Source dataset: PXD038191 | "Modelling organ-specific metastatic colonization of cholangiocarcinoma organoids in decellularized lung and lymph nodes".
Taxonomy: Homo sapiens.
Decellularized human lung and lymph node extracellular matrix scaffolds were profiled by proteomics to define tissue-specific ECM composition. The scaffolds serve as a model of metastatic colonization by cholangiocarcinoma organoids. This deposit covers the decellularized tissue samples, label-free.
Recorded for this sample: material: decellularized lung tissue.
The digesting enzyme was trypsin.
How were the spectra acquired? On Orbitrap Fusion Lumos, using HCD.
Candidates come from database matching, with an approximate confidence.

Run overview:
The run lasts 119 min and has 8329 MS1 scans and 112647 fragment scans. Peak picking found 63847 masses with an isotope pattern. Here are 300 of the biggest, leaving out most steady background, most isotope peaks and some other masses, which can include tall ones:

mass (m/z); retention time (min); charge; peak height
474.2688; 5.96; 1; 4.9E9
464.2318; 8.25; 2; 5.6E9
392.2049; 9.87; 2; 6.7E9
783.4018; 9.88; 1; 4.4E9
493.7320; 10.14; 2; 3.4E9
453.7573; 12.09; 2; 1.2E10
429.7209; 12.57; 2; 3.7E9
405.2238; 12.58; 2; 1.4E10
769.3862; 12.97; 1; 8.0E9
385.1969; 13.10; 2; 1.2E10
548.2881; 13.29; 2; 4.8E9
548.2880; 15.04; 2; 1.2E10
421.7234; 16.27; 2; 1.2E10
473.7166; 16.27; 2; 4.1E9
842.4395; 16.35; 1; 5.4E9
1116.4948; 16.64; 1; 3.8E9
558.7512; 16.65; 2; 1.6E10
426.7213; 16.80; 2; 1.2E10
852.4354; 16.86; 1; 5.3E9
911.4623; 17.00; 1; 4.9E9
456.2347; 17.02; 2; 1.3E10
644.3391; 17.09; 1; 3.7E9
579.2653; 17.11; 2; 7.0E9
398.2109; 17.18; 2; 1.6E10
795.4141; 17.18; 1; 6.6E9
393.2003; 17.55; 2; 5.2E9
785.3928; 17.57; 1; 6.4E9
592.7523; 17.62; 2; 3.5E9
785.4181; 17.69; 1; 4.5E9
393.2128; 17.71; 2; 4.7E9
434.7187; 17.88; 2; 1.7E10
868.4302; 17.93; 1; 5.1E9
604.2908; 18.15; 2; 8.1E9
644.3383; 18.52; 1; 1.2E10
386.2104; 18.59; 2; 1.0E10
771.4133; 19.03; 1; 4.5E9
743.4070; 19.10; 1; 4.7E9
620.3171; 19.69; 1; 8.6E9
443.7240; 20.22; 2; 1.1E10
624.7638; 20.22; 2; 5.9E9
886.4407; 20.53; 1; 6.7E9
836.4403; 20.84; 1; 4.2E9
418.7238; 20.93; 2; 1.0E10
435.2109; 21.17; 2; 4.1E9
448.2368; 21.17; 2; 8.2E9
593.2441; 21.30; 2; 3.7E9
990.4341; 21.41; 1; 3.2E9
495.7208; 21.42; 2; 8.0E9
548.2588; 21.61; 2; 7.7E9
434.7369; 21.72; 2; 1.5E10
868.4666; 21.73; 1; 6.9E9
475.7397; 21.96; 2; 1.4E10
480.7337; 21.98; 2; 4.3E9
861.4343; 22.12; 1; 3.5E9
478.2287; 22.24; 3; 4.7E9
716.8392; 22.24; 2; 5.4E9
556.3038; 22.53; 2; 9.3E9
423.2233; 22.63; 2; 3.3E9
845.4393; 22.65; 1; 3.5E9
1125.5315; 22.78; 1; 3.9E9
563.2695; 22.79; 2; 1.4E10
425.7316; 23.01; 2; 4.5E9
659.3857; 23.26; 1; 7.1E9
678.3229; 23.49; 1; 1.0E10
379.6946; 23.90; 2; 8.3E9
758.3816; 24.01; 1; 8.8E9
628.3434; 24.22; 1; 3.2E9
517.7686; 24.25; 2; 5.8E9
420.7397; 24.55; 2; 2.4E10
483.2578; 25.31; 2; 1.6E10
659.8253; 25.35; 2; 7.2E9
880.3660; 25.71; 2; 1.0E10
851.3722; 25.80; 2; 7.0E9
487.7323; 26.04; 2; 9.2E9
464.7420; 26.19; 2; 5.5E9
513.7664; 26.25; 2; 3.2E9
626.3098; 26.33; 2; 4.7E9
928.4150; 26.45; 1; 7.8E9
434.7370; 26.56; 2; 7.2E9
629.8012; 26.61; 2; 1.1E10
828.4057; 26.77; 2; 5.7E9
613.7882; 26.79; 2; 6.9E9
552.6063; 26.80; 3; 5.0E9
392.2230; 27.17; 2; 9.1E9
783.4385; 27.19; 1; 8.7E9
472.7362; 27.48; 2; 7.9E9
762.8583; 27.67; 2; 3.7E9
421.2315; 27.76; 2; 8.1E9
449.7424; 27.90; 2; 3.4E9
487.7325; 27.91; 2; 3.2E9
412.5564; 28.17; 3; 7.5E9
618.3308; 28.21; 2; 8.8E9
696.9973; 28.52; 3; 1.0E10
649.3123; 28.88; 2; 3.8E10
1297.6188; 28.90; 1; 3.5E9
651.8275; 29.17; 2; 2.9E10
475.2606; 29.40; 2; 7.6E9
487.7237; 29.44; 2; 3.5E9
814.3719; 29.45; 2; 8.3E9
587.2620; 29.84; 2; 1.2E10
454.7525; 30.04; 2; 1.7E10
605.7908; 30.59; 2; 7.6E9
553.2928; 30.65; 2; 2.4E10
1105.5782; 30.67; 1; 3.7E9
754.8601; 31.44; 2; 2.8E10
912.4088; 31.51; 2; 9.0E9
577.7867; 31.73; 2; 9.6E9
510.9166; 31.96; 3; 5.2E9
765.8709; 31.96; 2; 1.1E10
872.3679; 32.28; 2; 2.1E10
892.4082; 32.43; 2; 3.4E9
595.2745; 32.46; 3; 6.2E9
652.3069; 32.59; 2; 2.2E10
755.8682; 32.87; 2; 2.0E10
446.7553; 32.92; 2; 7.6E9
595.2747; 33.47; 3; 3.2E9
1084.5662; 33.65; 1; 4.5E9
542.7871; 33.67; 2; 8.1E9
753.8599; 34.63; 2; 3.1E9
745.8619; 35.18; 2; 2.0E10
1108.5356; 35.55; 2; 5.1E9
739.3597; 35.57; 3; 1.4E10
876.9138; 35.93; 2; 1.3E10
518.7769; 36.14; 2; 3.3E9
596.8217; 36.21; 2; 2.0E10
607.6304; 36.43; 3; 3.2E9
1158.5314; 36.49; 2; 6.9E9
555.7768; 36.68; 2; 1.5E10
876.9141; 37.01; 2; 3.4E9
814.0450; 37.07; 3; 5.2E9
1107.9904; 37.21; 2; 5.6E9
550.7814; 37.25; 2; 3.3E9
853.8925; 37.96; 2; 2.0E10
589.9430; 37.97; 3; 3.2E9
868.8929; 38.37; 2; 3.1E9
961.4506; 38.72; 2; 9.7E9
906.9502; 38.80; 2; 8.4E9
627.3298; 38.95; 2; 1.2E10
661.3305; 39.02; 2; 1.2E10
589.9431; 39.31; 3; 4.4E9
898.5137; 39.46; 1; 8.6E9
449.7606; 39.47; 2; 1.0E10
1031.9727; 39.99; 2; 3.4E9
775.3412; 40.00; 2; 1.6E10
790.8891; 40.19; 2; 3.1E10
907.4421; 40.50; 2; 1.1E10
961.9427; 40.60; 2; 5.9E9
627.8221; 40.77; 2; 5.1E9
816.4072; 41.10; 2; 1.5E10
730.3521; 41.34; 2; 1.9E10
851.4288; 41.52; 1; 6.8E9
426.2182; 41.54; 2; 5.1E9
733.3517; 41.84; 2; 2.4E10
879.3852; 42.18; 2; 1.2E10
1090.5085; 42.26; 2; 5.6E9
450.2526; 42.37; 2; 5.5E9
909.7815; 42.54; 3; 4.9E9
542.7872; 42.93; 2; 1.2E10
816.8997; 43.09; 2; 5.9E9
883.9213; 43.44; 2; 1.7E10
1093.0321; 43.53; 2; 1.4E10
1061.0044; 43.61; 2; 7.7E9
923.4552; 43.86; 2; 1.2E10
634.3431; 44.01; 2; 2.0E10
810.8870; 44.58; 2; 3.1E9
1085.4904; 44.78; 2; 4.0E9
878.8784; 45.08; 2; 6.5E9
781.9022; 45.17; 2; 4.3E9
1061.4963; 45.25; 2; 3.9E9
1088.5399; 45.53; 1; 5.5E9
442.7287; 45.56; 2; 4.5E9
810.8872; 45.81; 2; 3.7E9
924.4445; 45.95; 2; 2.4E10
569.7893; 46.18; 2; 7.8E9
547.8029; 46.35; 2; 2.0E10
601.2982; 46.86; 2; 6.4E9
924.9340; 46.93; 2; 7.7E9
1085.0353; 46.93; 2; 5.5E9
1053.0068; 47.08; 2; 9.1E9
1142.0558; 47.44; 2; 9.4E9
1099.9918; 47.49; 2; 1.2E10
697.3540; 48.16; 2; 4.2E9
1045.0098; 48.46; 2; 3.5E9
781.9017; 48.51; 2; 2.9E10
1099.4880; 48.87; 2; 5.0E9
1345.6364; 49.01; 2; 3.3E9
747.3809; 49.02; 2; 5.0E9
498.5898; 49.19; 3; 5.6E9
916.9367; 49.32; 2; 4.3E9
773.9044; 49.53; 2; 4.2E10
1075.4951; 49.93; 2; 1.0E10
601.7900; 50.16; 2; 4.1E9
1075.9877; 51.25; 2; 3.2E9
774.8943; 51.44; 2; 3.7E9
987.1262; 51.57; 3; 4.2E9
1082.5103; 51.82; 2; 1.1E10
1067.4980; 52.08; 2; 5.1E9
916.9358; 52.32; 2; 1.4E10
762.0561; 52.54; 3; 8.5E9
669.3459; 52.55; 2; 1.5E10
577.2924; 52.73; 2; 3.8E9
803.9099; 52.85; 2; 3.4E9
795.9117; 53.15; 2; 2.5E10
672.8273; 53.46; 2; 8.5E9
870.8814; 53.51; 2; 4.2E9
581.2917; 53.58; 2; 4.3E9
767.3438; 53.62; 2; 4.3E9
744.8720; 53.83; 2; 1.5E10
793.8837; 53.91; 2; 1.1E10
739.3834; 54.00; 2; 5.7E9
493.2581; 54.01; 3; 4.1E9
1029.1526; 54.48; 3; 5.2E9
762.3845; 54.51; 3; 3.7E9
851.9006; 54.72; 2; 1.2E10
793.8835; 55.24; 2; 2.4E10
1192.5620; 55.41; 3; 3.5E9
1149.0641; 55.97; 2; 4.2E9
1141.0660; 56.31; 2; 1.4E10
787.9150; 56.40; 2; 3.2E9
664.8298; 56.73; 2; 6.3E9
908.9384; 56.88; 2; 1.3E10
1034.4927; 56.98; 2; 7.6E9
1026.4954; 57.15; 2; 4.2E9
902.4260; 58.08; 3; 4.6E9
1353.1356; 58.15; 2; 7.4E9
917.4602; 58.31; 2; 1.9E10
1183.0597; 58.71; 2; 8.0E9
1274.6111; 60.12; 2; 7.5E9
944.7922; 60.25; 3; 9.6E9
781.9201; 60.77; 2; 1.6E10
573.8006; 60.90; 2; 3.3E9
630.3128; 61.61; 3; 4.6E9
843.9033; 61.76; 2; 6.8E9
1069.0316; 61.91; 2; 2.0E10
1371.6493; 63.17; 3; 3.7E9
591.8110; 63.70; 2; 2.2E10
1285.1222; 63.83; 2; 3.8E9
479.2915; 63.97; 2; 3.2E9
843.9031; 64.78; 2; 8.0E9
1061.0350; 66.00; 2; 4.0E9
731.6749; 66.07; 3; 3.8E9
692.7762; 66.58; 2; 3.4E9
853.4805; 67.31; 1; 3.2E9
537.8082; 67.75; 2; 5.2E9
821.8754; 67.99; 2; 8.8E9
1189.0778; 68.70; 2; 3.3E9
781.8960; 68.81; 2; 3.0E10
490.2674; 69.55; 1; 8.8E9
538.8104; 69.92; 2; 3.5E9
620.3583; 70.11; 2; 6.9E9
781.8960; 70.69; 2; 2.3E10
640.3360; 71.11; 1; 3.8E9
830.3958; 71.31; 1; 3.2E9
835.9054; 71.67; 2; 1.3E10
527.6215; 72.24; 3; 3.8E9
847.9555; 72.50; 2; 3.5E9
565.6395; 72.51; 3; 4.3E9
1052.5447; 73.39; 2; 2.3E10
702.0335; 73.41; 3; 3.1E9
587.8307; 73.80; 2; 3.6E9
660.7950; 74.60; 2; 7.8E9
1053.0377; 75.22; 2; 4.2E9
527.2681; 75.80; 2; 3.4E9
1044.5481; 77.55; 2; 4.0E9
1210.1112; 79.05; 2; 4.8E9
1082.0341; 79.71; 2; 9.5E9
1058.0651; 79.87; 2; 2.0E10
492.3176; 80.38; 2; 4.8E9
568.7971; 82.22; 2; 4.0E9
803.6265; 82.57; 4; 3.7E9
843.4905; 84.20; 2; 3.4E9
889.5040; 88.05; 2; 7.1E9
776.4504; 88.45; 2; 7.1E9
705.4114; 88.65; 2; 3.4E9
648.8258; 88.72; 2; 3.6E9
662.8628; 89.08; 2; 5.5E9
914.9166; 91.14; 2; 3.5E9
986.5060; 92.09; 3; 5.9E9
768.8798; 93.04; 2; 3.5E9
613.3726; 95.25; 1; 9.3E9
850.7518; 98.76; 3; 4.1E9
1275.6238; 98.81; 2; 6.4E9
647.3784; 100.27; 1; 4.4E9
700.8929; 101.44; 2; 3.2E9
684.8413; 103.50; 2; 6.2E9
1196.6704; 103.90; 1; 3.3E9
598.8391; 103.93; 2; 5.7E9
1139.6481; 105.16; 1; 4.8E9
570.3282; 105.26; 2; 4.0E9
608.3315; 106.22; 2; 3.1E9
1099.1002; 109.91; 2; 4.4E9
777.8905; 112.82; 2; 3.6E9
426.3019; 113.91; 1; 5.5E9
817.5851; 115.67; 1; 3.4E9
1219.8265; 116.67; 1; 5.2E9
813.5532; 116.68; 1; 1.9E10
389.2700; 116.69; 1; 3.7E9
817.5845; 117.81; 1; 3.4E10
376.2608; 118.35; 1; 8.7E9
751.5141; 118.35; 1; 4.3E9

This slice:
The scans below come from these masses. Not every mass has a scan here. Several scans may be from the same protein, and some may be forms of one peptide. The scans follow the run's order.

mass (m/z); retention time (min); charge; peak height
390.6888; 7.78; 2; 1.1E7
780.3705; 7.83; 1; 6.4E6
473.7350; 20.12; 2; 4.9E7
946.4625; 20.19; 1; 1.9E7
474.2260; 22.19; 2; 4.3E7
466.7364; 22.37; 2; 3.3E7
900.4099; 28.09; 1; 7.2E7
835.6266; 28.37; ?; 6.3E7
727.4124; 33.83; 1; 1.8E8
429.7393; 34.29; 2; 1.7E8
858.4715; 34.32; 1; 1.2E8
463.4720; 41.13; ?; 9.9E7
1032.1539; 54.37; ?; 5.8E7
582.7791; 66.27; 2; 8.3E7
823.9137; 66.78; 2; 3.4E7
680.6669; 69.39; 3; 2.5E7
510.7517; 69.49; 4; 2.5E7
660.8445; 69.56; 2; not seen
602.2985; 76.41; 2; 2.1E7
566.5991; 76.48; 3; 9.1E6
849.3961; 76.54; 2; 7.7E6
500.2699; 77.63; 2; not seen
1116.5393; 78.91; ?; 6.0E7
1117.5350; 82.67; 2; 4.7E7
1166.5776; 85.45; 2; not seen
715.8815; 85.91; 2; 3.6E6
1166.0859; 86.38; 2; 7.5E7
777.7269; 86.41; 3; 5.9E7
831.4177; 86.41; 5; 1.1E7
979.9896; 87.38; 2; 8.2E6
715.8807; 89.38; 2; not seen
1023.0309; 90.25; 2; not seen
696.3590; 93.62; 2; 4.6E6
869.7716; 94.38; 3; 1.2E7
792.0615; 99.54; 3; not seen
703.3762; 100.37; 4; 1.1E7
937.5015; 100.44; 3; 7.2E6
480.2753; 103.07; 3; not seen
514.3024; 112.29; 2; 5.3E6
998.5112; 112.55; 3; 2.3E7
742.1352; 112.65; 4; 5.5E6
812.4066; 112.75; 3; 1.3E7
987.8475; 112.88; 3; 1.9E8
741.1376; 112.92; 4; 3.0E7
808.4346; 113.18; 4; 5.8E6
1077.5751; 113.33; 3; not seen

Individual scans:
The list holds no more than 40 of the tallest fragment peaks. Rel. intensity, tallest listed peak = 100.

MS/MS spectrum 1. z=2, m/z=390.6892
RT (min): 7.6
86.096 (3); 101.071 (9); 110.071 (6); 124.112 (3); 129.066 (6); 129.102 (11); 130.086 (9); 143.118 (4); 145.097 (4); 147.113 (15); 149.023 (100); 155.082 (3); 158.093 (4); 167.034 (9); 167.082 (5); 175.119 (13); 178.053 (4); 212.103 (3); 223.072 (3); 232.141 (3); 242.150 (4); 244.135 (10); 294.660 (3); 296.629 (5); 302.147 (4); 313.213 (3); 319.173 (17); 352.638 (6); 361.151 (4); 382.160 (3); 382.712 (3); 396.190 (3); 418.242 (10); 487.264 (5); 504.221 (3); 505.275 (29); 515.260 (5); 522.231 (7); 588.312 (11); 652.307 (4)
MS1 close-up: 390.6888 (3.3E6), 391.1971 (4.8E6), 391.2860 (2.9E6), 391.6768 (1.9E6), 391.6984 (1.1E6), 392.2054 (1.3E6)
Best match: GAM(ox)SVSGR, 99%
Ion assignments:
175.119: y_1
232.141: y_2
319.173: y_3
418.242: y_4
505.275: y_5
652.307: y_6
129.066: b_2
158.093: y_1-NH3
302.147: y_3-NH3
487.264: y_5-H2O
244.135: y_5-H2O++
588.312: y_6-CH4SO
212.103: b_3-CH4SO
101.071: a_2

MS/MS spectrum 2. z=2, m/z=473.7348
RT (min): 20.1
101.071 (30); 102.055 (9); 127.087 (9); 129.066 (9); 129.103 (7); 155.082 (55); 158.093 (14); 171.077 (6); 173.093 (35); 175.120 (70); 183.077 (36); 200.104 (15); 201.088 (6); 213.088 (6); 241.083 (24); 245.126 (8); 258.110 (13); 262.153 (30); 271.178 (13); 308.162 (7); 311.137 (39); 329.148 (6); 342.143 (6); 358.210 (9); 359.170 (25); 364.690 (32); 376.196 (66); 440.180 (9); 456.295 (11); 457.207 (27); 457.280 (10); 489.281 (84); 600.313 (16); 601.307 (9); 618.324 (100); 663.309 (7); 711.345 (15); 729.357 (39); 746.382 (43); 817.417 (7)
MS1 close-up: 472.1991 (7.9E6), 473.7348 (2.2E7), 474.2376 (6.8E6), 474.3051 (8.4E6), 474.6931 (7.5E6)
Best match: EAQELNSR, 99%
Ion assignments:
175.120: y_1
262.153: y_2
376.196: y_3
489.281: y_4
618.324: y_5
746.382: y_6
817.417: y_7
201.088: b_2
329.148: b_3
158.093: y_1-NH3
245.126: y_2-NH3
359.170: y_3-NH3
600.313: y_5-H2O
729.357: y_6-NH3
364.690: y_6-H2O++
183.077: b_2-H2O
311.137: b_3-H2O
440.180: b_4-H2O
102.055: a_1
173.093: a_2
200.104: internal AQ
258.110: internal QE
101.071: imm. Q

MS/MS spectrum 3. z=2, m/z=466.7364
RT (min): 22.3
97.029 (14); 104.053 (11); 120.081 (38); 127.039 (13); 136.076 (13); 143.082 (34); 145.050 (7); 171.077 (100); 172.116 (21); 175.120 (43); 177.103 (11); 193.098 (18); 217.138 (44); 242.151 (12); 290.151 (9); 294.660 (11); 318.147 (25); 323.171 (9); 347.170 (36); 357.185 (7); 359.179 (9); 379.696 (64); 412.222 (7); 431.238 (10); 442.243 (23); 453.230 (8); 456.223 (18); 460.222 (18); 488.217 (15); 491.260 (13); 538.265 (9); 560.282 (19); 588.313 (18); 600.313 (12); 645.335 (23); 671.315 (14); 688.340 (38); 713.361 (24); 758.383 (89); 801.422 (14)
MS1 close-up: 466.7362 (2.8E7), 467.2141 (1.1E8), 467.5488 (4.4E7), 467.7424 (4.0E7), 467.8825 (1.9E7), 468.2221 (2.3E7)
Best match: MLQEQQR, 99%
Ion assignments:
175.120: y_1
431.238: y_3
560.282: y_4
688.340: y_5
801.422: y_6
671.315: y_5-NH3
217.138: a_2
104.053: imm. M

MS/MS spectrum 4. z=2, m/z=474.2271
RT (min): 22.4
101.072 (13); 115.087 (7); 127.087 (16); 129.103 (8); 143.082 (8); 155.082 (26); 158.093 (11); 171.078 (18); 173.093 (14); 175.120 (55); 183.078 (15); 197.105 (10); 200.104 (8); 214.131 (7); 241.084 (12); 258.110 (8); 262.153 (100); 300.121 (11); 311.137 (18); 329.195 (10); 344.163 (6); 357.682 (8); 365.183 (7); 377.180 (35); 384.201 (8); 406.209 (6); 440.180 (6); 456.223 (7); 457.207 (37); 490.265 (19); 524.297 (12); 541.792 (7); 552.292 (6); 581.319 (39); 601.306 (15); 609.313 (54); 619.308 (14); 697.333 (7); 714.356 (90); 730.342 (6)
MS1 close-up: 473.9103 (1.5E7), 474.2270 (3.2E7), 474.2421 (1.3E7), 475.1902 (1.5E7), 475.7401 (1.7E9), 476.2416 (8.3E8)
Relative to scan 2, the neutral mass is about 0.98 Da heavier. The peaks in common include scan 2's y_1 and y_2. Shifted by that mass: that scan's y_3 to 377.180, y_4 to 490.265, y_5 to 619.308.
Best match: EAQELN(deam)SR, 99%
Ion assignments:
175.120: y_1
262.153: y_2
377.180: y_3
490.265: y_4
619.308: y_5
158.093: y_1-NH3
730.342: y_6-NH3
365.183: y_6-H2O++
183.078: b_2-H2O
311.137: b_3-H2O
440.180: b_4-H2O
173.093: a_2
101.072: imm. Q

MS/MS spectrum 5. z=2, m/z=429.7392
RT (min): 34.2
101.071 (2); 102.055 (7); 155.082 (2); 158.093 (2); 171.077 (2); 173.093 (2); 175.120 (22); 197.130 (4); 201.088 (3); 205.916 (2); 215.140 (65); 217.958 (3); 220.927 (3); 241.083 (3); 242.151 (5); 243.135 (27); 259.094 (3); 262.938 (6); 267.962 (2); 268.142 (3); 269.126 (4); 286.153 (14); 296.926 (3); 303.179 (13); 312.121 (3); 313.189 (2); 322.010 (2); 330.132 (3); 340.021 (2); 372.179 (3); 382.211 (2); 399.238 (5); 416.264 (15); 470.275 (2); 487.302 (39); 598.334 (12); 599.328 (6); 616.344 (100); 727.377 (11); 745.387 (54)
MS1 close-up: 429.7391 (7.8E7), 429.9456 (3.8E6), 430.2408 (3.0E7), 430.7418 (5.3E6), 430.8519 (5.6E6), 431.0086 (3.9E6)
Best match: LEEALQR, 95%
Ion assignments:
175.120: y_1
303.179: y_2
416.264: y_3
487.302: y_4
616.344: y_5
745.387: y_6
243.135: b_2
372.179: b_3
158.093: y_1-NH3
286.153: y_2-NH3
399.238: y_3-NH3
470.275: y_4-NH3
598.334: y_5-H2O
727.377: y_6-H2O
215.140: a_2
173.093: internal EA-CO
201.088: internal EA
241.083: internal EE-H2O
242.151: internal LQ
259.094: internal EE
312.121: internal EEA-H2O
313.189: internal ALQ
330.132: internal EEA
101.071: imm. Q
102.055: imm. E

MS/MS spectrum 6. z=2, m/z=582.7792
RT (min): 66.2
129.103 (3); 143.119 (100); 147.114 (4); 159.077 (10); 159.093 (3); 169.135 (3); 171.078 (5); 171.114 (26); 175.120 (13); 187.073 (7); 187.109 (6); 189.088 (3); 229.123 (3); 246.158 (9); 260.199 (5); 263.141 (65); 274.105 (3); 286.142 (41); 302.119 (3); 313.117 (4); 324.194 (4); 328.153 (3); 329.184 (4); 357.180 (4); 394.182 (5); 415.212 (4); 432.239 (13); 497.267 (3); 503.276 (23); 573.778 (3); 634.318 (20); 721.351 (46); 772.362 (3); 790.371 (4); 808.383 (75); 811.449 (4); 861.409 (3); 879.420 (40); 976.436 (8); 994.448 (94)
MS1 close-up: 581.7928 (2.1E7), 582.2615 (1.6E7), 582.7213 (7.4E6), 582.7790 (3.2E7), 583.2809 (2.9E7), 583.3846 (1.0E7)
Best match: GIN(deam)ASSMAWAR, 99%
Ion assignments:
175.120: y_1
246.158: y_2
432.239: y_3
503.276: y_4
634.318: y_5
721.351: y_6
808.383: y_7
879.420: y_8
994.448: y_9
171.114: b_2
286.142: b_3
357.180: b_4
415.212: y_3-NH3
790.371: y_7-H2O
861.409: y_8-H2O
976.436: y_9-H2O
143.119: a_2
329.184: a_4
573.778: precursor-H2O++
159.077: internal AS
187.073: internal N(deam)A
274.105: internal N(deam)AS
159.093: imm. W

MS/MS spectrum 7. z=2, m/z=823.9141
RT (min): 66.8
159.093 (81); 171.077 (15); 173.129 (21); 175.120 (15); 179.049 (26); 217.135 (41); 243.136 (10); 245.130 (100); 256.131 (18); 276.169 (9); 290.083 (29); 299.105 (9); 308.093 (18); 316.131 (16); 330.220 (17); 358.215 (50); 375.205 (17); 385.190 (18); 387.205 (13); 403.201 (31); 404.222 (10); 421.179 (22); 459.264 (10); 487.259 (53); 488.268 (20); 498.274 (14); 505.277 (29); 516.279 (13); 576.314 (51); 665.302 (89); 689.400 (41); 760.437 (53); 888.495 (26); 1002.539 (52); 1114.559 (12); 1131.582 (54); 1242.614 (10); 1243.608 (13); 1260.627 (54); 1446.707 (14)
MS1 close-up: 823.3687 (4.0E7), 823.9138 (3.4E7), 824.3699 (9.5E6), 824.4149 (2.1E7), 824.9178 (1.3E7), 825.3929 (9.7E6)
Best match: SLWEENQALATQTR, 99%
Ion assignments:
175.120: y_1
276.169: y_2
505.277: y_4
576.314: y_5
689.400: y_6
760.437: y_7
888.495: y_8
1002.539: y_9
1131.582: y_10
1260.627: y_11
1446.707: y_12
387.205: b_3
1243.608: b_11
1114.559: y_10-NH3
1242.614: y_11-H2O
173.129: a_2
316.131: internal WE
159.093: imm. W

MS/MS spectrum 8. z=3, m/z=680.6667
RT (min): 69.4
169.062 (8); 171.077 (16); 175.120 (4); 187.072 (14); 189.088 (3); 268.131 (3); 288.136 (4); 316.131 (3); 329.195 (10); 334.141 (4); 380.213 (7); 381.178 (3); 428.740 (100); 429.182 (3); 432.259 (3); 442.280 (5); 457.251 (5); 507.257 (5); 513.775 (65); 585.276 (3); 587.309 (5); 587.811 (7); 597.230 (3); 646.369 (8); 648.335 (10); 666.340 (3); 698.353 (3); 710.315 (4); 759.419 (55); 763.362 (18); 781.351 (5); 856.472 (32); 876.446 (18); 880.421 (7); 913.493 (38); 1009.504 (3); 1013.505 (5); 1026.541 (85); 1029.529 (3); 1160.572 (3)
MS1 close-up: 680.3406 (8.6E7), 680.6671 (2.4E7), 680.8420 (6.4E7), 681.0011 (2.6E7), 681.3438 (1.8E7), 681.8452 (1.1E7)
Best match: DTQDHLAVFHLDSEASVR, 90%
Ion assignments:
175.120: y_1
432.259: y_4
648.335: y_6
763.362: y_7
876.446: y_8
1013.505: y_9
507.257: y_9++
1160.572: y_10
597.230: b_5
710.315: b_6
781.351: b_7
880.421: b_8
189.088: a_2

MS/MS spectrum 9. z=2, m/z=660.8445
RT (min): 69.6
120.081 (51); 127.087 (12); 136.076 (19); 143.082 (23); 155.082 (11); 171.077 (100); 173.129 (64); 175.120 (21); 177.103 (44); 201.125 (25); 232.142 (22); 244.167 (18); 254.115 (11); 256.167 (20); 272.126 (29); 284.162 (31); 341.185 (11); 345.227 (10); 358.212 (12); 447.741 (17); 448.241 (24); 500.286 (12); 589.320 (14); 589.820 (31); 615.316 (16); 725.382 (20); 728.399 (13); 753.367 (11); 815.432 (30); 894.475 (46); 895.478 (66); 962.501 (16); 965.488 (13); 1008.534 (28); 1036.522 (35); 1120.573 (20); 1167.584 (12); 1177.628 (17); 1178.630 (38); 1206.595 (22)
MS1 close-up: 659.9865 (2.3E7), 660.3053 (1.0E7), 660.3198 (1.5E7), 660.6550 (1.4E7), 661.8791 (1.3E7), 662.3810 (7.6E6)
Best match: SLGTFSLDAANPK, 99%
Ion assignments:
244.167: y_2
358.212: y_3
500.286: y_5
615.316: y_6
728.399: y_7
815.432: y_8
962.501: y_9
1120.573: y_11
201.125: b_2
341.185: b_4-H2O
173.129: a_2
120.081: imm. F

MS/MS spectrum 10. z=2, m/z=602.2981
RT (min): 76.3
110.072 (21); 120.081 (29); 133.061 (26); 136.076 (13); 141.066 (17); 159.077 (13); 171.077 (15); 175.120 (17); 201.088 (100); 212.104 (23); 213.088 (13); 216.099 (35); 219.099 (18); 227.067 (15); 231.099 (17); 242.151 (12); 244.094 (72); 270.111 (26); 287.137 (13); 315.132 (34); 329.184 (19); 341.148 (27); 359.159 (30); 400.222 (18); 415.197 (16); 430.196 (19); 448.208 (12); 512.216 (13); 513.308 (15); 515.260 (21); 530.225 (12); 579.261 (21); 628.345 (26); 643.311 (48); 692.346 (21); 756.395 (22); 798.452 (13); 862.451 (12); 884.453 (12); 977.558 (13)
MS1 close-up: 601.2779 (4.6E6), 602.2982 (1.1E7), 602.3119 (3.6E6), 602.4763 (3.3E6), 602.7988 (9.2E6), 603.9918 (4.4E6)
Best match: DQASQLLAGTEA, 99%
Ion assignments:
219.099: y_2
448.208: y_5
244.094: b_2
315.132: b_3
530.225: b_5
643.311: b_6
756.395: b_7
884.453: b_9
201.088: y_2-H2O
359.159: y_4-H2O
430.196: y_5-H2O
227.067: b_2-NH3
512.216: b_5-H2O
216.099: a_2
287.137: a_3
141.066: internal AS-H2O
159.077: internal AS
213.088: internal TE-H2O
231.099: internal TE
242.151: internal QL
329.184: internal SQL
400.222: internal ASQL
415.197: internal QASQ

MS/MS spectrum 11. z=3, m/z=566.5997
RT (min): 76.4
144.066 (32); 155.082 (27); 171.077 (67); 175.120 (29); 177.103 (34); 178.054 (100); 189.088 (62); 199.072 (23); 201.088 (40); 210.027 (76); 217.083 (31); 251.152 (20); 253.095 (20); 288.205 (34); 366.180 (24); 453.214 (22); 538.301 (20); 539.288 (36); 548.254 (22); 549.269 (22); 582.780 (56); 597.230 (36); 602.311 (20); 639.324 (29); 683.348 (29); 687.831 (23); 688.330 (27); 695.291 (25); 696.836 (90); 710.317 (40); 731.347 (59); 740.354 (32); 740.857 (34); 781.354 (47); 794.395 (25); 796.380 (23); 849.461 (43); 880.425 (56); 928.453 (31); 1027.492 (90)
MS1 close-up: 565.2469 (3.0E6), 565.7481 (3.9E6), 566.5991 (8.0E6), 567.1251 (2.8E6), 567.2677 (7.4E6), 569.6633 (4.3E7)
Against scan 8, the neutral mass is about 342.20 Da lighter. Recurring here: scan 8's b_5, b_6, b_7 and b_8.
Best match: DTQDHLAVFHLDSEA, 99%
Ion assignments:
217.083: b_2
597.230: b_5
710.317: b_6
781.354: b_7
880.425: b_8
1027.492: b_9
582.780: b_10++
639.324: b_11++
696.836: b_12++
740.354: b_13++
201.088: y_2-H2O
199.072: b_2-H2O
687.831: b_12-H2O++
688.330: b_12-NH3++
731.347: b_13-H2O++
189.088: a_2
251.152: internal HL
253.095: internal DH
366.180: internal DHL
453.214: internal HLDS
740.857: b_13++ 13C

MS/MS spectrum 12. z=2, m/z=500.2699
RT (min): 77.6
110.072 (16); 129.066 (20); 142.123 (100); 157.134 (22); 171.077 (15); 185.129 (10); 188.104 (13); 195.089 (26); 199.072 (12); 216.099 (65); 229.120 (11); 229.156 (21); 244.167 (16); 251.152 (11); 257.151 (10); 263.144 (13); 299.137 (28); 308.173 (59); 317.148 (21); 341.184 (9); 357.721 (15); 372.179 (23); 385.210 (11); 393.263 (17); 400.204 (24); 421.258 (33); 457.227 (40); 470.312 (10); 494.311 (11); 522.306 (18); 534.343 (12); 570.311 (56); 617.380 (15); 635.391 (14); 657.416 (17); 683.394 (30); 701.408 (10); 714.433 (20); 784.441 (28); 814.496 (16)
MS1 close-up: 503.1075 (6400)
Best match: TNTLLGHLM, 99%
Ion assignments:
263.144: y_2
400.204: y_3
457.227: y_4
229.120: y_4++
570.311: y_5
683.394: y_6
784.441: y_7
216.099: b_2
317.148: b_3
199.072: b_2-NH3
299.137: b_3-H2O
188.104: a_2
308.173: internal LGH
421.258: internal LLGH
110.072: imm. H

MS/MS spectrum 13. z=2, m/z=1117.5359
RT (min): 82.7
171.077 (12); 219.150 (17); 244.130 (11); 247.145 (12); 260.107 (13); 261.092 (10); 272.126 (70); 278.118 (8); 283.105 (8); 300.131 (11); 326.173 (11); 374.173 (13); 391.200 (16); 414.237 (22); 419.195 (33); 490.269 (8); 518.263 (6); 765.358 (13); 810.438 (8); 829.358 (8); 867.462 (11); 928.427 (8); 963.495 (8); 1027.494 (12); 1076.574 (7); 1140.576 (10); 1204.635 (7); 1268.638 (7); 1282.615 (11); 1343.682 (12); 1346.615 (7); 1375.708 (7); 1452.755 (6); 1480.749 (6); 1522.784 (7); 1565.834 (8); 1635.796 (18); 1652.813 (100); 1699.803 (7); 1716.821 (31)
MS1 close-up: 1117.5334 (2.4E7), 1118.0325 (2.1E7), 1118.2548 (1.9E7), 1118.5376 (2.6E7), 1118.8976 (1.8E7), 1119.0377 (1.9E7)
Best match: GDVFVPM(ox)ESRPDVVLQGNQM, 50%; else GDVFVP(ox)MESRPDVVLQGNQM, 40%
Ion assignments under the best match:
278.118: y_2
1343.682: y_12
1716.821: y_15
272.126: b_3
419.195: b_4
518.263: b_5
1346.615: b_12
260.107: y_2-H2O
261.092: y_2-NH3
1652.813: y_15-CH4SO
1699.803: y_15-NH3
1282.615: b_12-CH4SO
1480.749: b_14-CH4SO
244.130: a_3
391.200: a_4
490.269: a_5
300.131: internal QGN

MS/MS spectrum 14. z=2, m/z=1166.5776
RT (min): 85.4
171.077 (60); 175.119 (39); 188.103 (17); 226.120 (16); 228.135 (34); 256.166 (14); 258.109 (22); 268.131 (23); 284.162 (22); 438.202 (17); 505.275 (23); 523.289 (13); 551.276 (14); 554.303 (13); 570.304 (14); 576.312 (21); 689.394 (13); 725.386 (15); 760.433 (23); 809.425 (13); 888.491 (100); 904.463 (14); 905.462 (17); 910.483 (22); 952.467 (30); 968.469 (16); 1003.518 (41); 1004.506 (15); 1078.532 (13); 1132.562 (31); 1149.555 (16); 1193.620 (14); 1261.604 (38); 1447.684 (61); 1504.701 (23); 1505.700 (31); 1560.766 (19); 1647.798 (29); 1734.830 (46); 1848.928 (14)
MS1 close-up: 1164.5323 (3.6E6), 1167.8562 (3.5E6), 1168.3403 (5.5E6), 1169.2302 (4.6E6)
Relative to scan 7, this peptide measures about 685.33 Da heavier. The peaks in common include that scan's y_1, y_4, y_5, y_6, y_7 and y_8.
Best match: VQEQLSSLWEEN(deam)QALATQTR, 98%
Ion assignments:
175.119: y_1
505.275: y_4
576.312: y_5
689.394: y_6
760.433: y_7
888.491: y_8
1003.518: y_9
1132.562: y_10
1261.604: y_11
1447.684: y_12
1560.766: y_13
1647.798: y_14
1734.830: y_15
228.135: b_2
256.166: internal ALA
258.109: internal QE

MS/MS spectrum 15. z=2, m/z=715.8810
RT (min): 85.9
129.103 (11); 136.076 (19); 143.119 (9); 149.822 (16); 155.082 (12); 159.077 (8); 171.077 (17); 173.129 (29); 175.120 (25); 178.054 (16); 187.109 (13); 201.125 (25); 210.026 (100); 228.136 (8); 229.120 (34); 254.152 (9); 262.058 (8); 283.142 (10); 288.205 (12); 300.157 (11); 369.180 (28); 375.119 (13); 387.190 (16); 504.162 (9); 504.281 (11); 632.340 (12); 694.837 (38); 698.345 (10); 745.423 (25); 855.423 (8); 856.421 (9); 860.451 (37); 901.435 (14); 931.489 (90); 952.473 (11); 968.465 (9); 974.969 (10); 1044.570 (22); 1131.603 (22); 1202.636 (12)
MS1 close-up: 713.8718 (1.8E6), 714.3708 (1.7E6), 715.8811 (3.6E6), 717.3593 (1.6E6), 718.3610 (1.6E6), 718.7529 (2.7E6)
Best match: LN(deam)ASIADLQSQ(deam)LR, 95%
Ion assignments:
175.120: y_1
288.205: y_2
504.281: y_4
632.340: y_5
745.423: y_6
860.451: y_7
931.489: y_8
1044.570: y_9
1131.603: y_10
1202.636: y_11
229.120: b_2
300.157: b_3
387.190: b_4
369.180: b_4-H2O
201.125: a_2
159.077: internal AS

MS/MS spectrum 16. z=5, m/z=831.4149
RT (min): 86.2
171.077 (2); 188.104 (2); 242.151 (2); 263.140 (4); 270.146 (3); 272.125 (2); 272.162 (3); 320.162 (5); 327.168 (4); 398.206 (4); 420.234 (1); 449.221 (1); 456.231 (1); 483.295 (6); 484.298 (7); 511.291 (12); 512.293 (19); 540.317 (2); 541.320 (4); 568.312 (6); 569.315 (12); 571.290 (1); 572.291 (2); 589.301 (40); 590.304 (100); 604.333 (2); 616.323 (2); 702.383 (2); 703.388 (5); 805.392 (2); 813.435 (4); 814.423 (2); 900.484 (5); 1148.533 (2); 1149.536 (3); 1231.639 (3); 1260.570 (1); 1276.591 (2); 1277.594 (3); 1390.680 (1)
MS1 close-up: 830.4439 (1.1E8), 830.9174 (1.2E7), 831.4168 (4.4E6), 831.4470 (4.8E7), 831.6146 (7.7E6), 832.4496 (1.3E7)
Best match: GDVFVPM(diox)ESRPDVVLQGNQMSITFLEPAYPTPGHVHR, 20%; else GDVFVPMESRPDVVLQGNQM(diox)SITFLEPAYPTPGHVHR, 15%
Ion assignments under the best match:
702.383: y_6
900.484: y_8
1231.639: y_11
616.323: y_11++
272.125: b_3

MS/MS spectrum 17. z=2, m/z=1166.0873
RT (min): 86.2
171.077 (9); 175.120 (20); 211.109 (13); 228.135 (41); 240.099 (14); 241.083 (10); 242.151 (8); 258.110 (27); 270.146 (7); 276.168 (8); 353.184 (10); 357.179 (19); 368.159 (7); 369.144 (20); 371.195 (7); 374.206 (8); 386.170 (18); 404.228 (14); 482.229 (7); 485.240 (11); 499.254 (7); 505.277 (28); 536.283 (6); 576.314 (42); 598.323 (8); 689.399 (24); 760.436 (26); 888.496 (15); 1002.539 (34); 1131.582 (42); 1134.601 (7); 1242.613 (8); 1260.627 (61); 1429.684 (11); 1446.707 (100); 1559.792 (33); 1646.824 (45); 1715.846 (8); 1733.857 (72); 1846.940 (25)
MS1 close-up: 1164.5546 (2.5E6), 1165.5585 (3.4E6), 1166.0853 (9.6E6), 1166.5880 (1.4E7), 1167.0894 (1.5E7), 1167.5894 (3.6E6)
Against scan 14, the neutral mass is about 0.98 Da lighter. Shared peaks include that scan's b_2, y_1, y_4, y_5, y_6, y_7 and y_8. Shifted by that mass: scan 14's y_9 to 1002.539, y_10 to 1131.582, y_11 to 1260.627, y_12 to 1446.707, y_13 to 1559.792.
Best match: VQEQLSSLWEENQALATQTR, 99%
Ion assignments:
175.120: y_1
276.168: y_2
404.228: y_3
505.277: y_4
576.314: y_5
689.399: y_6
760.436: y_7
888.496: y_8
1002.539: y_9
1131.582: y_10
1260.627: y_11
1446.707: y_12
1559.792: y_13
1646.824: y_14
1733.857: y_15
1846.940: y_16
228.135: b_2
357.179: b_3
485.240: b_4
598.323: b_5
1242.613: y_11-H2O
1429.684: y_12-NH3
1715.846: y_15-H2O
211.109: b_2-NH3
240.099: internal QE-H2O
242.151: internal QL
258.110: internal QE
353.184: internal EQL-H2O
368.159: internal QEQ-H2O
371.195: internal EQL
386.170: internal QEQ
499.254: internal QEQL

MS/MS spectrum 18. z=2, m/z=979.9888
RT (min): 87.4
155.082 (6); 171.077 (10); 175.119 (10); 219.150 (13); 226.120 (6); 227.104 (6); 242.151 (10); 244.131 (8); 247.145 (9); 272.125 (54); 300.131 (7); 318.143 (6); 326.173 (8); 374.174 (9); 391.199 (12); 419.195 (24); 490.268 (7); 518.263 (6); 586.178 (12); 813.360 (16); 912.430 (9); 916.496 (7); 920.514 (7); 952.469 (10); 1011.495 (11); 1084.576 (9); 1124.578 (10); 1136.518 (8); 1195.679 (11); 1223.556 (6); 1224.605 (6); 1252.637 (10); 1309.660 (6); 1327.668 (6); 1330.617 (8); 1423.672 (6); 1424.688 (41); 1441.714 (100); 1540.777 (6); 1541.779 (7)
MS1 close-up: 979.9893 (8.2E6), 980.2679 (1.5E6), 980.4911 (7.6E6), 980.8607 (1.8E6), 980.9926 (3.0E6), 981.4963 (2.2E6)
Best match: GDVFVPMESRPDVVLQGN, 90%
Ion assignments:
318.143: y_3
1084.576: y_10
1441.714: y_13
1540.777: y_14
272.125: b_3
419.195: b_4
518.263: b_5
1330.617: b_12
300.131: y_3-H2O
490.268: y_9-H2O++
1424.688: y_13-NH3
244.131: a_3
391.199: a_4
219.150: internal VF-CO
242.151: internal LQ
247.145: internal VF
1541.779: y_14 13C

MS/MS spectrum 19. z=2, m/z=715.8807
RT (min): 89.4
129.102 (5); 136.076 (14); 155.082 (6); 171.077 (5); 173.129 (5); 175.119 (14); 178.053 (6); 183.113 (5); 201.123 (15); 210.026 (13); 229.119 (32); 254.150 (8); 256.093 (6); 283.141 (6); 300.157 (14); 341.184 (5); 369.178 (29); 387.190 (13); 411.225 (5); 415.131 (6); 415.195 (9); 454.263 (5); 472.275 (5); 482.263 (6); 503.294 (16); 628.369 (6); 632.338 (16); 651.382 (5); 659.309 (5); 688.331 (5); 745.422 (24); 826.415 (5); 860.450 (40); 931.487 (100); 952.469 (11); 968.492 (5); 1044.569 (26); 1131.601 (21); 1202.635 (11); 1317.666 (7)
The same precursor as scan 15, but 3 min later. A modification may sit on another residue here, which would move the fragments between the two sites. Shared peaks include that scan's y_1, y_5, y_6, y_7, y_8, y_9, y_10 and y_11.
Best match: LN(deam)ASIADLQ(deam)SQLR, 98%
Ion assignments:
175.119: y_1
503.294: y_4
632.338: y_5
745.422: y_6
860.450: y_7
931.487: y_8
1044.569: y_9
1131.601: y_10
1202.635: y_11
1317.666: y_12
229.119: b_2
300.157: b_3
387.190: b_4
369.178: b_4-H2O
482.263: b_5-H2O
201.123: a_2

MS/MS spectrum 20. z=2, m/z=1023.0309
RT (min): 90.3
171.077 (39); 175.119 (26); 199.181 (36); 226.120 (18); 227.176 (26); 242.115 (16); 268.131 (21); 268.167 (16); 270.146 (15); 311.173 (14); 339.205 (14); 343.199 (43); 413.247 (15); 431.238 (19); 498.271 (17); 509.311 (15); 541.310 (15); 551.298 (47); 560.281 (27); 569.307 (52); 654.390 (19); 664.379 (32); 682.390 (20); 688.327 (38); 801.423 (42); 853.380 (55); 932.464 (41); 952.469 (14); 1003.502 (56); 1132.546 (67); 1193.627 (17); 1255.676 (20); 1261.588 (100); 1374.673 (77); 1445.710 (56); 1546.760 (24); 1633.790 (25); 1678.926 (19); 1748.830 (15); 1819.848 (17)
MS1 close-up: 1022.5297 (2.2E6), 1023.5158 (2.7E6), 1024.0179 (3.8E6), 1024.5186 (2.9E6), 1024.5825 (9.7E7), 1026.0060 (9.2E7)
Compared with scan 3, the neutral mass is about 1112.59 Da heavier. Shared peaks include scan 3's y_1, y_3, y_4 and y_6.
Best match: LLANSTALEEAMLQEQQR, 90%
Ion assignments:
175.119: y_1
431.238: y_3
560.281: y_4
801.423: y_6
932.464: y_7
1003.502: y_8
1132.546: y_9
1261.588: y_10
1374.673: y_11
1445.710: y_12
1546.760: y_13
1633.790: y_14
227.176: b_2
199.181: a_2

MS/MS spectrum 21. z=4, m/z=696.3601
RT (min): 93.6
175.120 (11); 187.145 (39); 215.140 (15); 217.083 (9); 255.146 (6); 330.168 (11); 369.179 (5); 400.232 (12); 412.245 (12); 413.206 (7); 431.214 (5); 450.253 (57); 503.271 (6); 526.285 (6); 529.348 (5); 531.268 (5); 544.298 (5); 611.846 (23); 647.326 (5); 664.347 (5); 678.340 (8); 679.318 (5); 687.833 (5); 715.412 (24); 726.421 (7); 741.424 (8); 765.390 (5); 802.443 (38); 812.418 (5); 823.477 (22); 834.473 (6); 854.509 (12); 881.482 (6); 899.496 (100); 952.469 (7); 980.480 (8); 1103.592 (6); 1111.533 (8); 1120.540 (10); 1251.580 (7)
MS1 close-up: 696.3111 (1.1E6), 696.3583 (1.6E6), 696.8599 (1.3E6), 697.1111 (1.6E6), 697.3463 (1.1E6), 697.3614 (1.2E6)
Best match: TLSELMSQTGHLGLAN(deam)ASAPSGEQLLR, 80%
Ion assignments:
175.120: y_1
529.348: y_4
715.412: y_6
802.443: y_7
899.496: y_8
450.253: y_8++
215.140: b_2
431.214: b_4
544.298: b_5
678.340: b_13++
881.482: y_8-H2O
413.206: b_4-H2O
526.285: b_5-H2O
187.145: a_2
217.083: internal SE
330.168: internal LSE

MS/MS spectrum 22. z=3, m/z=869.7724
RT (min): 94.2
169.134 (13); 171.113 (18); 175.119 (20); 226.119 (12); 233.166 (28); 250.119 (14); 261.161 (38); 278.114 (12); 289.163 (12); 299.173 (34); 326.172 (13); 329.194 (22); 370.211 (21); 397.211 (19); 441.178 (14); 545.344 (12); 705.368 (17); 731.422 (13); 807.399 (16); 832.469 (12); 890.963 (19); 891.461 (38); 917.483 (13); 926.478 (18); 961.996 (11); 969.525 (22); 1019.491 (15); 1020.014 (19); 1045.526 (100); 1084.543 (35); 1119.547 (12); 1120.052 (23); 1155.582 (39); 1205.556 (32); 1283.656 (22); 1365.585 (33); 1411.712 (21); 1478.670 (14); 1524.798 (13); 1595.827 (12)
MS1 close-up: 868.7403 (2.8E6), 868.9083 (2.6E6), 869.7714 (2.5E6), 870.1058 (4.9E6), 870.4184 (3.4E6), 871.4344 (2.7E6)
Best match: AVQAAEDAAGQALQQADHTWATVVR, 99%
Ion assignments:
175.119: y_1
545.344: y_5
731.422: y_6
832.469: y_7
969.525: y_8
1084.543: y_9
1155.582: y_10
1283.656: y_11
1411.712: y_12
1524.798: y_13
1595.827: y_14
890.963: y_16++
926.478: y_17++
961.996: y_18++
1119.547: y_21++
171.113: b_2
299.173: b_3
370.211: b_4
917.483: y_17-H2O++
891.461: y_16++ 13C
1120.052: y_21++ 13C

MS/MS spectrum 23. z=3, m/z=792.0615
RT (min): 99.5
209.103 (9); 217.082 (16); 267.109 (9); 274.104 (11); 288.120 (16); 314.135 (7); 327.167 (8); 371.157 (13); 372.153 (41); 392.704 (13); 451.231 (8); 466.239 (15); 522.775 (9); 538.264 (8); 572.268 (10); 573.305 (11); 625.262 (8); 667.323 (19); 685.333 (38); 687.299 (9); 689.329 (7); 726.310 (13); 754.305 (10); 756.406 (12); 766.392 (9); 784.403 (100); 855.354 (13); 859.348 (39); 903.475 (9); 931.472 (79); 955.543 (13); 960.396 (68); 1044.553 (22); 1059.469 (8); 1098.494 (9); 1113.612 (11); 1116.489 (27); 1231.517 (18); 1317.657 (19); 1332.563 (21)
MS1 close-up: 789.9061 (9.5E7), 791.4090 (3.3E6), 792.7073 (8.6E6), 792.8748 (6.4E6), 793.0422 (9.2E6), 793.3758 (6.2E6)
Best match: unassigned

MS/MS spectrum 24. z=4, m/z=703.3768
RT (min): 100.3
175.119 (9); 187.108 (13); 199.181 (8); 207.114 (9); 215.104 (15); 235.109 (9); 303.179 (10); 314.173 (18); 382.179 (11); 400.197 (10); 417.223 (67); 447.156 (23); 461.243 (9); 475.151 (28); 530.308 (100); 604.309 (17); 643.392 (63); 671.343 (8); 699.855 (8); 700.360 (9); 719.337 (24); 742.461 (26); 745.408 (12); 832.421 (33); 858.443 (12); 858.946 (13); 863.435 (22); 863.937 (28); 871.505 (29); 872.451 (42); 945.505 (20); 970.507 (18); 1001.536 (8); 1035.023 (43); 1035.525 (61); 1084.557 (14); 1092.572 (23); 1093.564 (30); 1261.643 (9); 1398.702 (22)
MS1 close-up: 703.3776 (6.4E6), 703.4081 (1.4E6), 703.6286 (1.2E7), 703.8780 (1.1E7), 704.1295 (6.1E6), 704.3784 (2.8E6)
Best match: YAFLLHGYQPAHPTFPVEVLINAGR, 99%
Ion assignments:
175.119: y_1
303.179: y_3
417.223: y_4
530.308: y_5
643.392: y_6
742.461: y_7
871.505: y_8
235.109: b_2
382.179: b_3
745.408: b_6
1261.643: b_11
1398.702: b_12
699.855: b_12++
970.507: b_17++
1035.023: b_18++
1084.557: b_19++
400.197: y_4-NH3
863.435: b_15-H2O++
207.114: a_2
671.343: internal PTFPVE
700.360: b_12++ 13C
863.937: b_15-H2O++ 13C
1035.525: b_18++ 13C

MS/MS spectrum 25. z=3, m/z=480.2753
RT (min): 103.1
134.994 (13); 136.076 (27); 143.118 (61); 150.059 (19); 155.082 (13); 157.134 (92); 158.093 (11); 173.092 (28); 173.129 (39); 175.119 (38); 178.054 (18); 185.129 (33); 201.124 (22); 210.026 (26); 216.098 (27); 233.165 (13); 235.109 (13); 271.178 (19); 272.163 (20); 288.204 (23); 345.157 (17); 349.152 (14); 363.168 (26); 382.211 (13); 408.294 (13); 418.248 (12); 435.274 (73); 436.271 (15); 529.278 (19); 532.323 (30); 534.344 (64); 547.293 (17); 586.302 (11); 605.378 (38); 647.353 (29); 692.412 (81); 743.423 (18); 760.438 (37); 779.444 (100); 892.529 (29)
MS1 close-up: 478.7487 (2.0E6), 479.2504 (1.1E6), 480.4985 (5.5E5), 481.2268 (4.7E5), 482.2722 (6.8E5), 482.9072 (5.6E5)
Best match: ALFSQISSAVFLR, 99%
Ion assignments:
175.119: y_1
288.204: y_2
435.274: y_3
534.344: y_4
605.378: y_5
692.412: y_6
779.444: y_7
892.529: y_8
185.129: b_2
547.293: b_5
158.093: y_1-NH3
271.178: y_2-NH3
418.248: y_3-NH3
529.278: b_5-H2O
157.134: a_2
173.129: internal IS-CO
201.124: internal IS
216.098: internal SQ
235.109: internal FS
345.157: internal FSQ-H2O
363.168: internal FSQ

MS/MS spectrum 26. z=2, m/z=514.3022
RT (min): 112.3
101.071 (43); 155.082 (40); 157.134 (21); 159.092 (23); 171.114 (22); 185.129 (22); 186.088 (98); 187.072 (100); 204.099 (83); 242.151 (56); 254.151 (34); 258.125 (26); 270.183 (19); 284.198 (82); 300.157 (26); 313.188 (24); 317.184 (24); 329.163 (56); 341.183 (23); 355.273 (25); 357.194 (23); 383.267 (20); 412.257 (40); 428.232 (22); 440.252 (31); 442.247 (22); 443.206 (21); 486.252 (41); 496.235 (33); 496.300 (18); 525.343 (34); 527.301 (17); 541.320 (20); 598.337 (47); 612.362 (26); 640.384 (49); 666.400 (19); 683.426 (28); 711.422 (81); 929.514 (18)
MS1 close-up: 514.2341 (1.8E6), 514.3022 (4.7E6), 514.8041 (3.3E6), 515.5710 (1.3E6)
Best match: LGLVWAALQG, 99%
Ion assignments:
204.099: y_2
317.184: y_3
171.114: b_2
284.198: b_3
383.267: b_4
640.384: b_6
711.422: b_7
186.088: y_2-H2O
187.072: y_2-NH3
300.157: y_3-NH3
355.273: a_4
683.426: a_7
270.183: internal GLV
313.188: internal ALQ
329.163: internal WAA
357.194: internal VWA
428.232: internal VWAA
442.247: internal WAAL
101.071: imm. Q
159.092: imm. W

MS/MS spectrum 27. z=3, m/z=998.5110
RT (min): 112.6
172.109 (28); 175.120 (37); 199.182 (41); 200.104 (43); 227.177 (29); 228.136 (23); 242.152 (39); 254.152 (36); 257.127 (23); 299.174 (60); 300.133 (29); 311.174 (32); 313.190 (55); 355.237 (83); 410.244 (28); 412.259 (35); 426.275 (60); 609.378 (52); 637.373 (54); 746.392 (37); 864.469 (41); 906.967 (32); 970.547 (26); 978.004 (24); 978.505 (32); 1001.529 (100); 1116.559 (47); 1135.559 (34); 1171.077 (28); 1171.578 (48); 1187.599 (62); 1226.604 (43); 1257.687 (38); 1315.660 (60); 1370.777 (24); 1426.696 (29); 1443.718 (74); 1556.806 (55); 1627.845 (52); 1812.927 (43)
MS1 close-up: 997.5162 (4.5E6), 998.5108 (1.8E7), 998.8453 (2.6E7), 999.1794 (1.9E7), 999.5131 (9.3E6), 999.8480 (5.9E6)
Best match: ILQAVQAAEDAAGQALQQADHTW(diox)ATVVR, 80%
Ion assignments:
175.120: y_1
864.469: y_7
1001.529: y_8
1116.559: y_9
1187.599: y_10
1315.660: y_11
1443.718: y_12
1556.806: y_13
1627.845: y_14
1812.927: y_16
906.967: y_16++
978.004: y_18++
1135.559: y_21++
1171.077: y_22++
227.177: b_2
355.237: b_3
426.275: b_4
746.392: y_6-NH3
1426.696: y_12-NH3
1226.604: y_23-NH3++
199.182: a_2
172.109: internal QA-CO
200.104: internal QA
228.136: internal VQ
242.152: internal LQ
257.127: internal QQ
299.174: internal QAV
313.190: internal LQA
412.259: internal LQAV
978.505: y_18++ 13C
1171.578: y_22++ 13C

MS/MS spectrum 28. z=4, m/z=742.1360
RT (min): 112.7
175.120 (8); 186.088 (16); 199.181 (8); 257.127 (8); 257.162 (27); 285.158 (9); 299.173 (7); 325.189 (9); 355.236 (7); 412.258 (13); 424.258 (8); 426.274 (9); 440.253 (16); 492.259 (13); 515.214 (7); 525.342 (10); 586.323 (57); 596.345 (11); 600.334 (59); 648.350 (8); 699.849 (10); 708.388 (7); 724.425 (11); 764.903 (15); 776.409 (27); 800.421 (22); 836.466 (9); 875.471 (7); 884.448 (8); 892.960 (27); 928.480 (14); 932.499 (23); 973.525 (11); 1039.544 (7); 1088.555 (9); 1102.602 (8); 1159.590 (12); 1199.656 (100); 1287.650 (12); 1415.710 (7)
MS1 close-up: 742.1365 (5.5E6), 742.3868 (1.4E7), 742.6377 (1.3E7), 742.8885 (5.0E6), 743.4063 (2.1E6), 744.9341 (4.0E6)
Best match: ILQAVQAAEDAAGQALQQADHTW(kyn)ATVVR, 80%
Ion assignments:
175.120: y_1
836.466: y_7
973.525: y_8
1088.555: y_9
1159.590: y_10
1287.650: y_11
1415.710: y_12
764.903: y_13++
800.421: y_14++
892.960: y_16++
928.480: y_17++
355.236: b_3
426.274: b_4
525.342: b_5
1039.544: b_10
257.162: y_2-NH3
699.849: y_12-NH3++
884.448: y_16-NH3++
199.181: a_2
257.127: internal AGQ
299.173: internal QAV
412.258: internal LQAV

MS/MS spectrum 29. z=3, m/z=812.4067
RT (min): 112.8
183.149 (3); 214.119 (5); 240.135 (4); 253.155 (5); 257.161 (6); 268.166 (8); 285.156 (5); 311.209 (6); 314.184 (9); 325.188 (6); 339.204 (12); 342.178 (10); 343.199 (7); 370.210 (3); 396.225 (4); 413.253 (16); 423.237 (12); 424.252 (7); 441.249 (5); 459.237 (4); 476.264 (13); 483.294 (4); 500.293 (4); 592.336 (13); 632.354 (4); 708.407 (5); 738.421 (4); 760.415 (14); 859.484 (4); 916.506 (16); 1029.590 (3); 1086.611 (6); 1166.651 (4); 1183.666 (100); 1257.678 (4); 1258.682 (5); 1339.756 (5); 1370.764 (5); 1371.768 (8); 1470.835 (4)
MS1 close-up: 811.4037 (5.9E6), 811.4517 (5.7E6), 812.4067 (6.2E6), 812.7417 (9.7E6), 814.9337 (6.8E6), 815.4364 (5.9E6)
Best match: no peptide assigned

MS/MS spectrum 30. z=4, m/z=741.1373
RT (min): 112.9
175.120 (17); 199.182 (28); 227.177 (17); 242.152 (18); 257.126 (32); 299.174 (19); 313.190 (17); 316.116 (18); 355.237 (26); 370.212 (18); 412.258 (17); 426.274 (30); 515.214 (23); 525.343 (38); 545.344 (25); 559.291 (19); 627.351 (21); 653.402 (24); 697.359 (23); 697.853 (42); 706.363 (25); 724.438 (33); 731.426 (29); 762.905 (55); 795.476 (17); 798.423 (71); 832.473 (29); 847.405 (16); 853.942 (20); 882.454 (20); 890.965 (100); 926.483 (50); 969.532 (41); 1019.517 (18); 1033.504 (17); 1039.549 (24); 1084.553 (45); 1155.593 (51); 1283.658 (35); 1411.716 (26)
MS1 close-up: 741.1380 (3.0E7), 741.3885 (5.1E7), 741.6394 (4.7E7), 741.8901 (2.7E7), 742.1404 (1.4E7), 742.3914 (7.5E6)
Relative to scan 22, this peptide measures about 354.22 Da heavier. Recurring here: that scan's y_7, y_8, y_9, y_10, y_11, y_12, y_16++ and y_17++. Moved by the same mass: that scan's b_2 to 525.343 (b_5 here), b_3 to 653.402 (b_6 here), b_4 to 724.438 (b_7 here).
Best match: ILQAVQAAEDAAGQALQQADHTWATVVR, 99%
Ion assignments:
175.120: y_1
545.344: y_5
731.426: y_6
832.473: y_7
969.532: y_8
1084.553: y_9
1155.593: y_10
1283.658: y_11
1411.716: y_12
706.363: y_12++
762.905: y_13++
798.423: y_14++
890.965: y_16++
926.483: y_17++
1019.517: y_19++
227.177: b_2
355.237: b_3
426.274: b_4
525.343: b_5
653.402: b_6
724.438: b_7
795.476: b_8
1039.549: b_10
697.359: y_12-H2O++
697.853: y_12-NH3++
853.942: y_15-NH3++
882.454: y_16-NH3++
199.182: a_2
242.152: internal LQ
257.126: internal QQ
299.174: internal QAV
313.190: internal LQA
316.116: internal AED
370.212: internal LQQ
412.258: internal LQAV

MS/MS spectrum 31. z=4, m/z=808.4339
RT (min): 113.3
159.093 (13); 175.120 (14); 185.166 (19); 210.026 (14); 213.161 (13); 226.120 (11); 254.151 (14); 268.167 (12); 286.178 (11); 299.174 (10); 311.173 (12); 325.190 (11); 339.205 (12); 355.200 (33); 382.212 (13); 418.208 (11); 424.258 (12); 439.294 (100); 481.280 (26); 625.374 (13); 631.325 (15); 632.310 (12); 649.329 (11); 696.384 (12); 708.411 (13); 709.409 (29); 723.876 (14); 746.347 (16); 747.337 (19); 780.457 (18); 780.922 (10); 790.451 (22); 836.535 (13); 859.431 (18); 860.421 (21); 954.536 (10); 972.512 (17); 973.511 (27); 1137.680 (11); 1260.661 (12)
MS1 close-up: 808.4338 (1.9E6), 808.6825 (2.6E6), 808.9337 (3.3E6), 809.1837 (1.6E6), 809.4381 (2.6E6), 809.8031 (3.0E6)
Best match: LVEAAEAHAQQLGQLALNLSSIILDVN(deam)QDR, 80%
Ion assignments:
175.120: y_1
418.208: y_3
632.310: y_5
747.337: y_6
860.421: y_7
973.511: y_8
1260.661: y_11
213.161: b_2
631.325: b_12++
723.876: b_14++
185.166: a_2
299.174: internal QLG

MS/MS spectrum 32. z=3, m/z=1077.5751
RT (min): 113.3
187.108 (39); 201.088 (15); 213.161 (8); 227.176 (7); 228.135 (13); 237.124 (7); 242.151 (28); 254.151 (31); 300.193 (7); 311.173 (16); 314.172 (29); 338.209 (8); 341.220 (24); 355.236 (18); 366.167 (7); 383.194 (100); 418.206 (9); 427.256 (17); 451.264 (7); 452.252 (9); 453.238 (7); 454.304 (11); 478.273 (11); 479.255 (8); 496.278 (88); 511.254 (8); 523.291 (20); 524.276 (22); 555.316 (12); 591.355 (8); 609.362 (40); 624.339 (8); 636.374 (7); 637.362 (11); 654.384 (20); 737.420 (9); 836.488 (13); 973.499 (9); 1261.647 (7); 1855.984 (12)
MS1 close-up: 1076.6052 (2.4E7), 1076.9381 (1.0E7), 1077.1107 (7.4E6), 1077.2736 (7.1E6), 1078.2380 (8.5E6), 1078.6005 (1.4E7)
Best match: unidentified

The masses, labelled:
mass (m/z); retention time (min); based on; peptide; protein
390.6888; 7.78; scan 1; GAM(ox)SVSGR; LAMA5
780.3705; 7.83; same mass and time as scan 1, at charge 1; GAM(ox)SVSGR; LAMA5
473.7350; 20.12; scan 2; EAQELNSR; LAMA5
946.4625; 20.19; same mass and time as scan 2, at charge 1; EAQELNSR; LAMA5
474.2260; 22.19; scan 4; EAQELN(deam)SR; LAMA5
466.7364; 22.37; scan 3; MLQEQQR; LAMA5
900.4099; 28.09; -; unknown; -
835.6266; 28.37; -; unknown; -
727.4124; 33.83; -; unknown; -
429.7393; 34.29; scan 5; LEEALQR; LAMA5 (or a close relative)
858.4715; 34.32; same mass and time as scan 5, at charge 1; LEEALQR; LAMA5 (or a close relative)
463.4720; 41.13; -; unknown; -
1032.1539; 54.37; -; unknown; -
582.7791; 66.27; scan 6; GIN(deam)ASSMAWAR; LAMA5
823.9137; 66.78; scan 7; SLWEENQALATQTR; LAMA5
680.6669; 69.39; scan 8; DTQDHLAVFHLDSEASVR; LAMA5
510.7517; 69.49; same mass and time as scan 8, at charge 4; DTQDHLAVFHLDSEASVR; LAMA5
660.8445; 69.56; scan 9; SLGTFSLDAANPK; LAMA5
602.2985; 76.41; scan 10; DQASQLLAGTEA; LAMA5
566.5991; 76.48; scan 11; DTQDHLAVFHLDSEA; LAMA5
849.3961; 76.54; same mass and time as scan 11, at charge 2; DTQDHLAVFHLDSEA; LAMA5
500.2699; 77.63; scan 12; TNTLLGHLM; LAMA5
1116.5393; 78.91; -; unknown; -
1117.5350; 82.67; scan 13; GDVFVPM(ox)ESRPDVVLQGNQM (site uncertain); LAMA5
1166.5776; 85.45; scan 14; VQEQLSSLWEEN(deam)QALATQTR; LAMA5
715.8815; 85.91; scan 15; LN(deam)ASIADLQSQ(deam)LR; LAMA5
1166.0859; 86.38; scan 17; VQEQLSSLWEENQALATQTR; LAMA5
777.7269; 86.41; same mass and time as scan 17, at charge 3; VQEQLSSLWEENQALATQTR; LAMA5
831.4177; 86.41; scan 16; GDVFVPM(diox)ESRPDVVLQGNQMSITFLEPAYPTPGHVHR (only a guess); LAMA5, if the peptide is right
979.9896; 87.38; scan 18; GDVFVPMESRPDVVLQGN; LAMA5
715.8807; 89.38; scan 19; LN(deam)ASIADLQ(deam)SQLR; LAMA5
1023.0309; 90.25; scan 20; LLANSTALEEAMLQEQQR; LAMA5
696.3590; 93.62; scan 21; TLSELMSQTGHLGLAN(deam)ASAPSGEQLLR (uncertain); LAMA5, if the peptide is right
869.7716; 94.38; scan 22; AVQAAEDAAGQALQQADHTWATVVR; LAMA5
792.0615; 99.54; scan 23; unknown; -
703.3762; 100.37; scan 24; YAFLLHGYQPAHPTFPVEVLINAGR; LAMA5
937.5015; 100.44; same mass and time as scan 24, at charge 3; YAFLLHGYQPAHPTFPVEVLINAGR; LAMA5
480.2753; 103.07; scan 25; ALFSQISSAVFLR; LAMA5
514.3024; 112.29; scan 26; LGLVWAALQG; LAMA5
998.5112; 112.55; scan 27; ILQAVQAAEDAAGQALQQADHTW(diox)ATVVR (uncertain); LAMA5, if the peptide is right
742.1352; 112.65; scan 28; ILQAVQAAEDAAGQALQQADHTW(kyn)ATVVR (uncertain); LAMA5, if the peptide is right
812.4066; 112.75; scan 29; unknown; -
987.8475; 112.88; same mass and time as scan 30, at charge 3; ILQAVQAAEDAAGQALQQADHTWATVVR; LAMA5
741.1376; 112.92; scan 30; ILQAVQAAEDAAGQALQQADHTWATVVR; LAMA5
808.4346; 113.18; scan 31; LVEAAEAHAQQLGQLALNLSSIILDVN(deam)QDR (uncertain); LAMA5, if the peptide is right
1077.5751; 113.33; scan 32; unknown; -

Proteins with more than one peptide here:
- Scans 1, 2, 3, 4, 5, 6, 7, 8, 9, 10, 11, 12, 13, 14, 15, 17, 18, 19, 20, 22, 24, 25, 26 and 30: 21 peptides of Laminin subunit alpha-5 (LAMA5, O15230). These scans cover residues 266-274, 938-945, 1157-1174, 1299-1323, 1611-1623, 1723-1742, 1797-1809, 2194-2204, 2208-2220, 2259-2270, 2352-2371, 2397-2404, 2409-2415, 2528-2555 and 2565-2592 of its 3695 residues. 1 of the peptides could also come from a close relative. Scans 16, 21, 27, 28 and 31 may belong here too.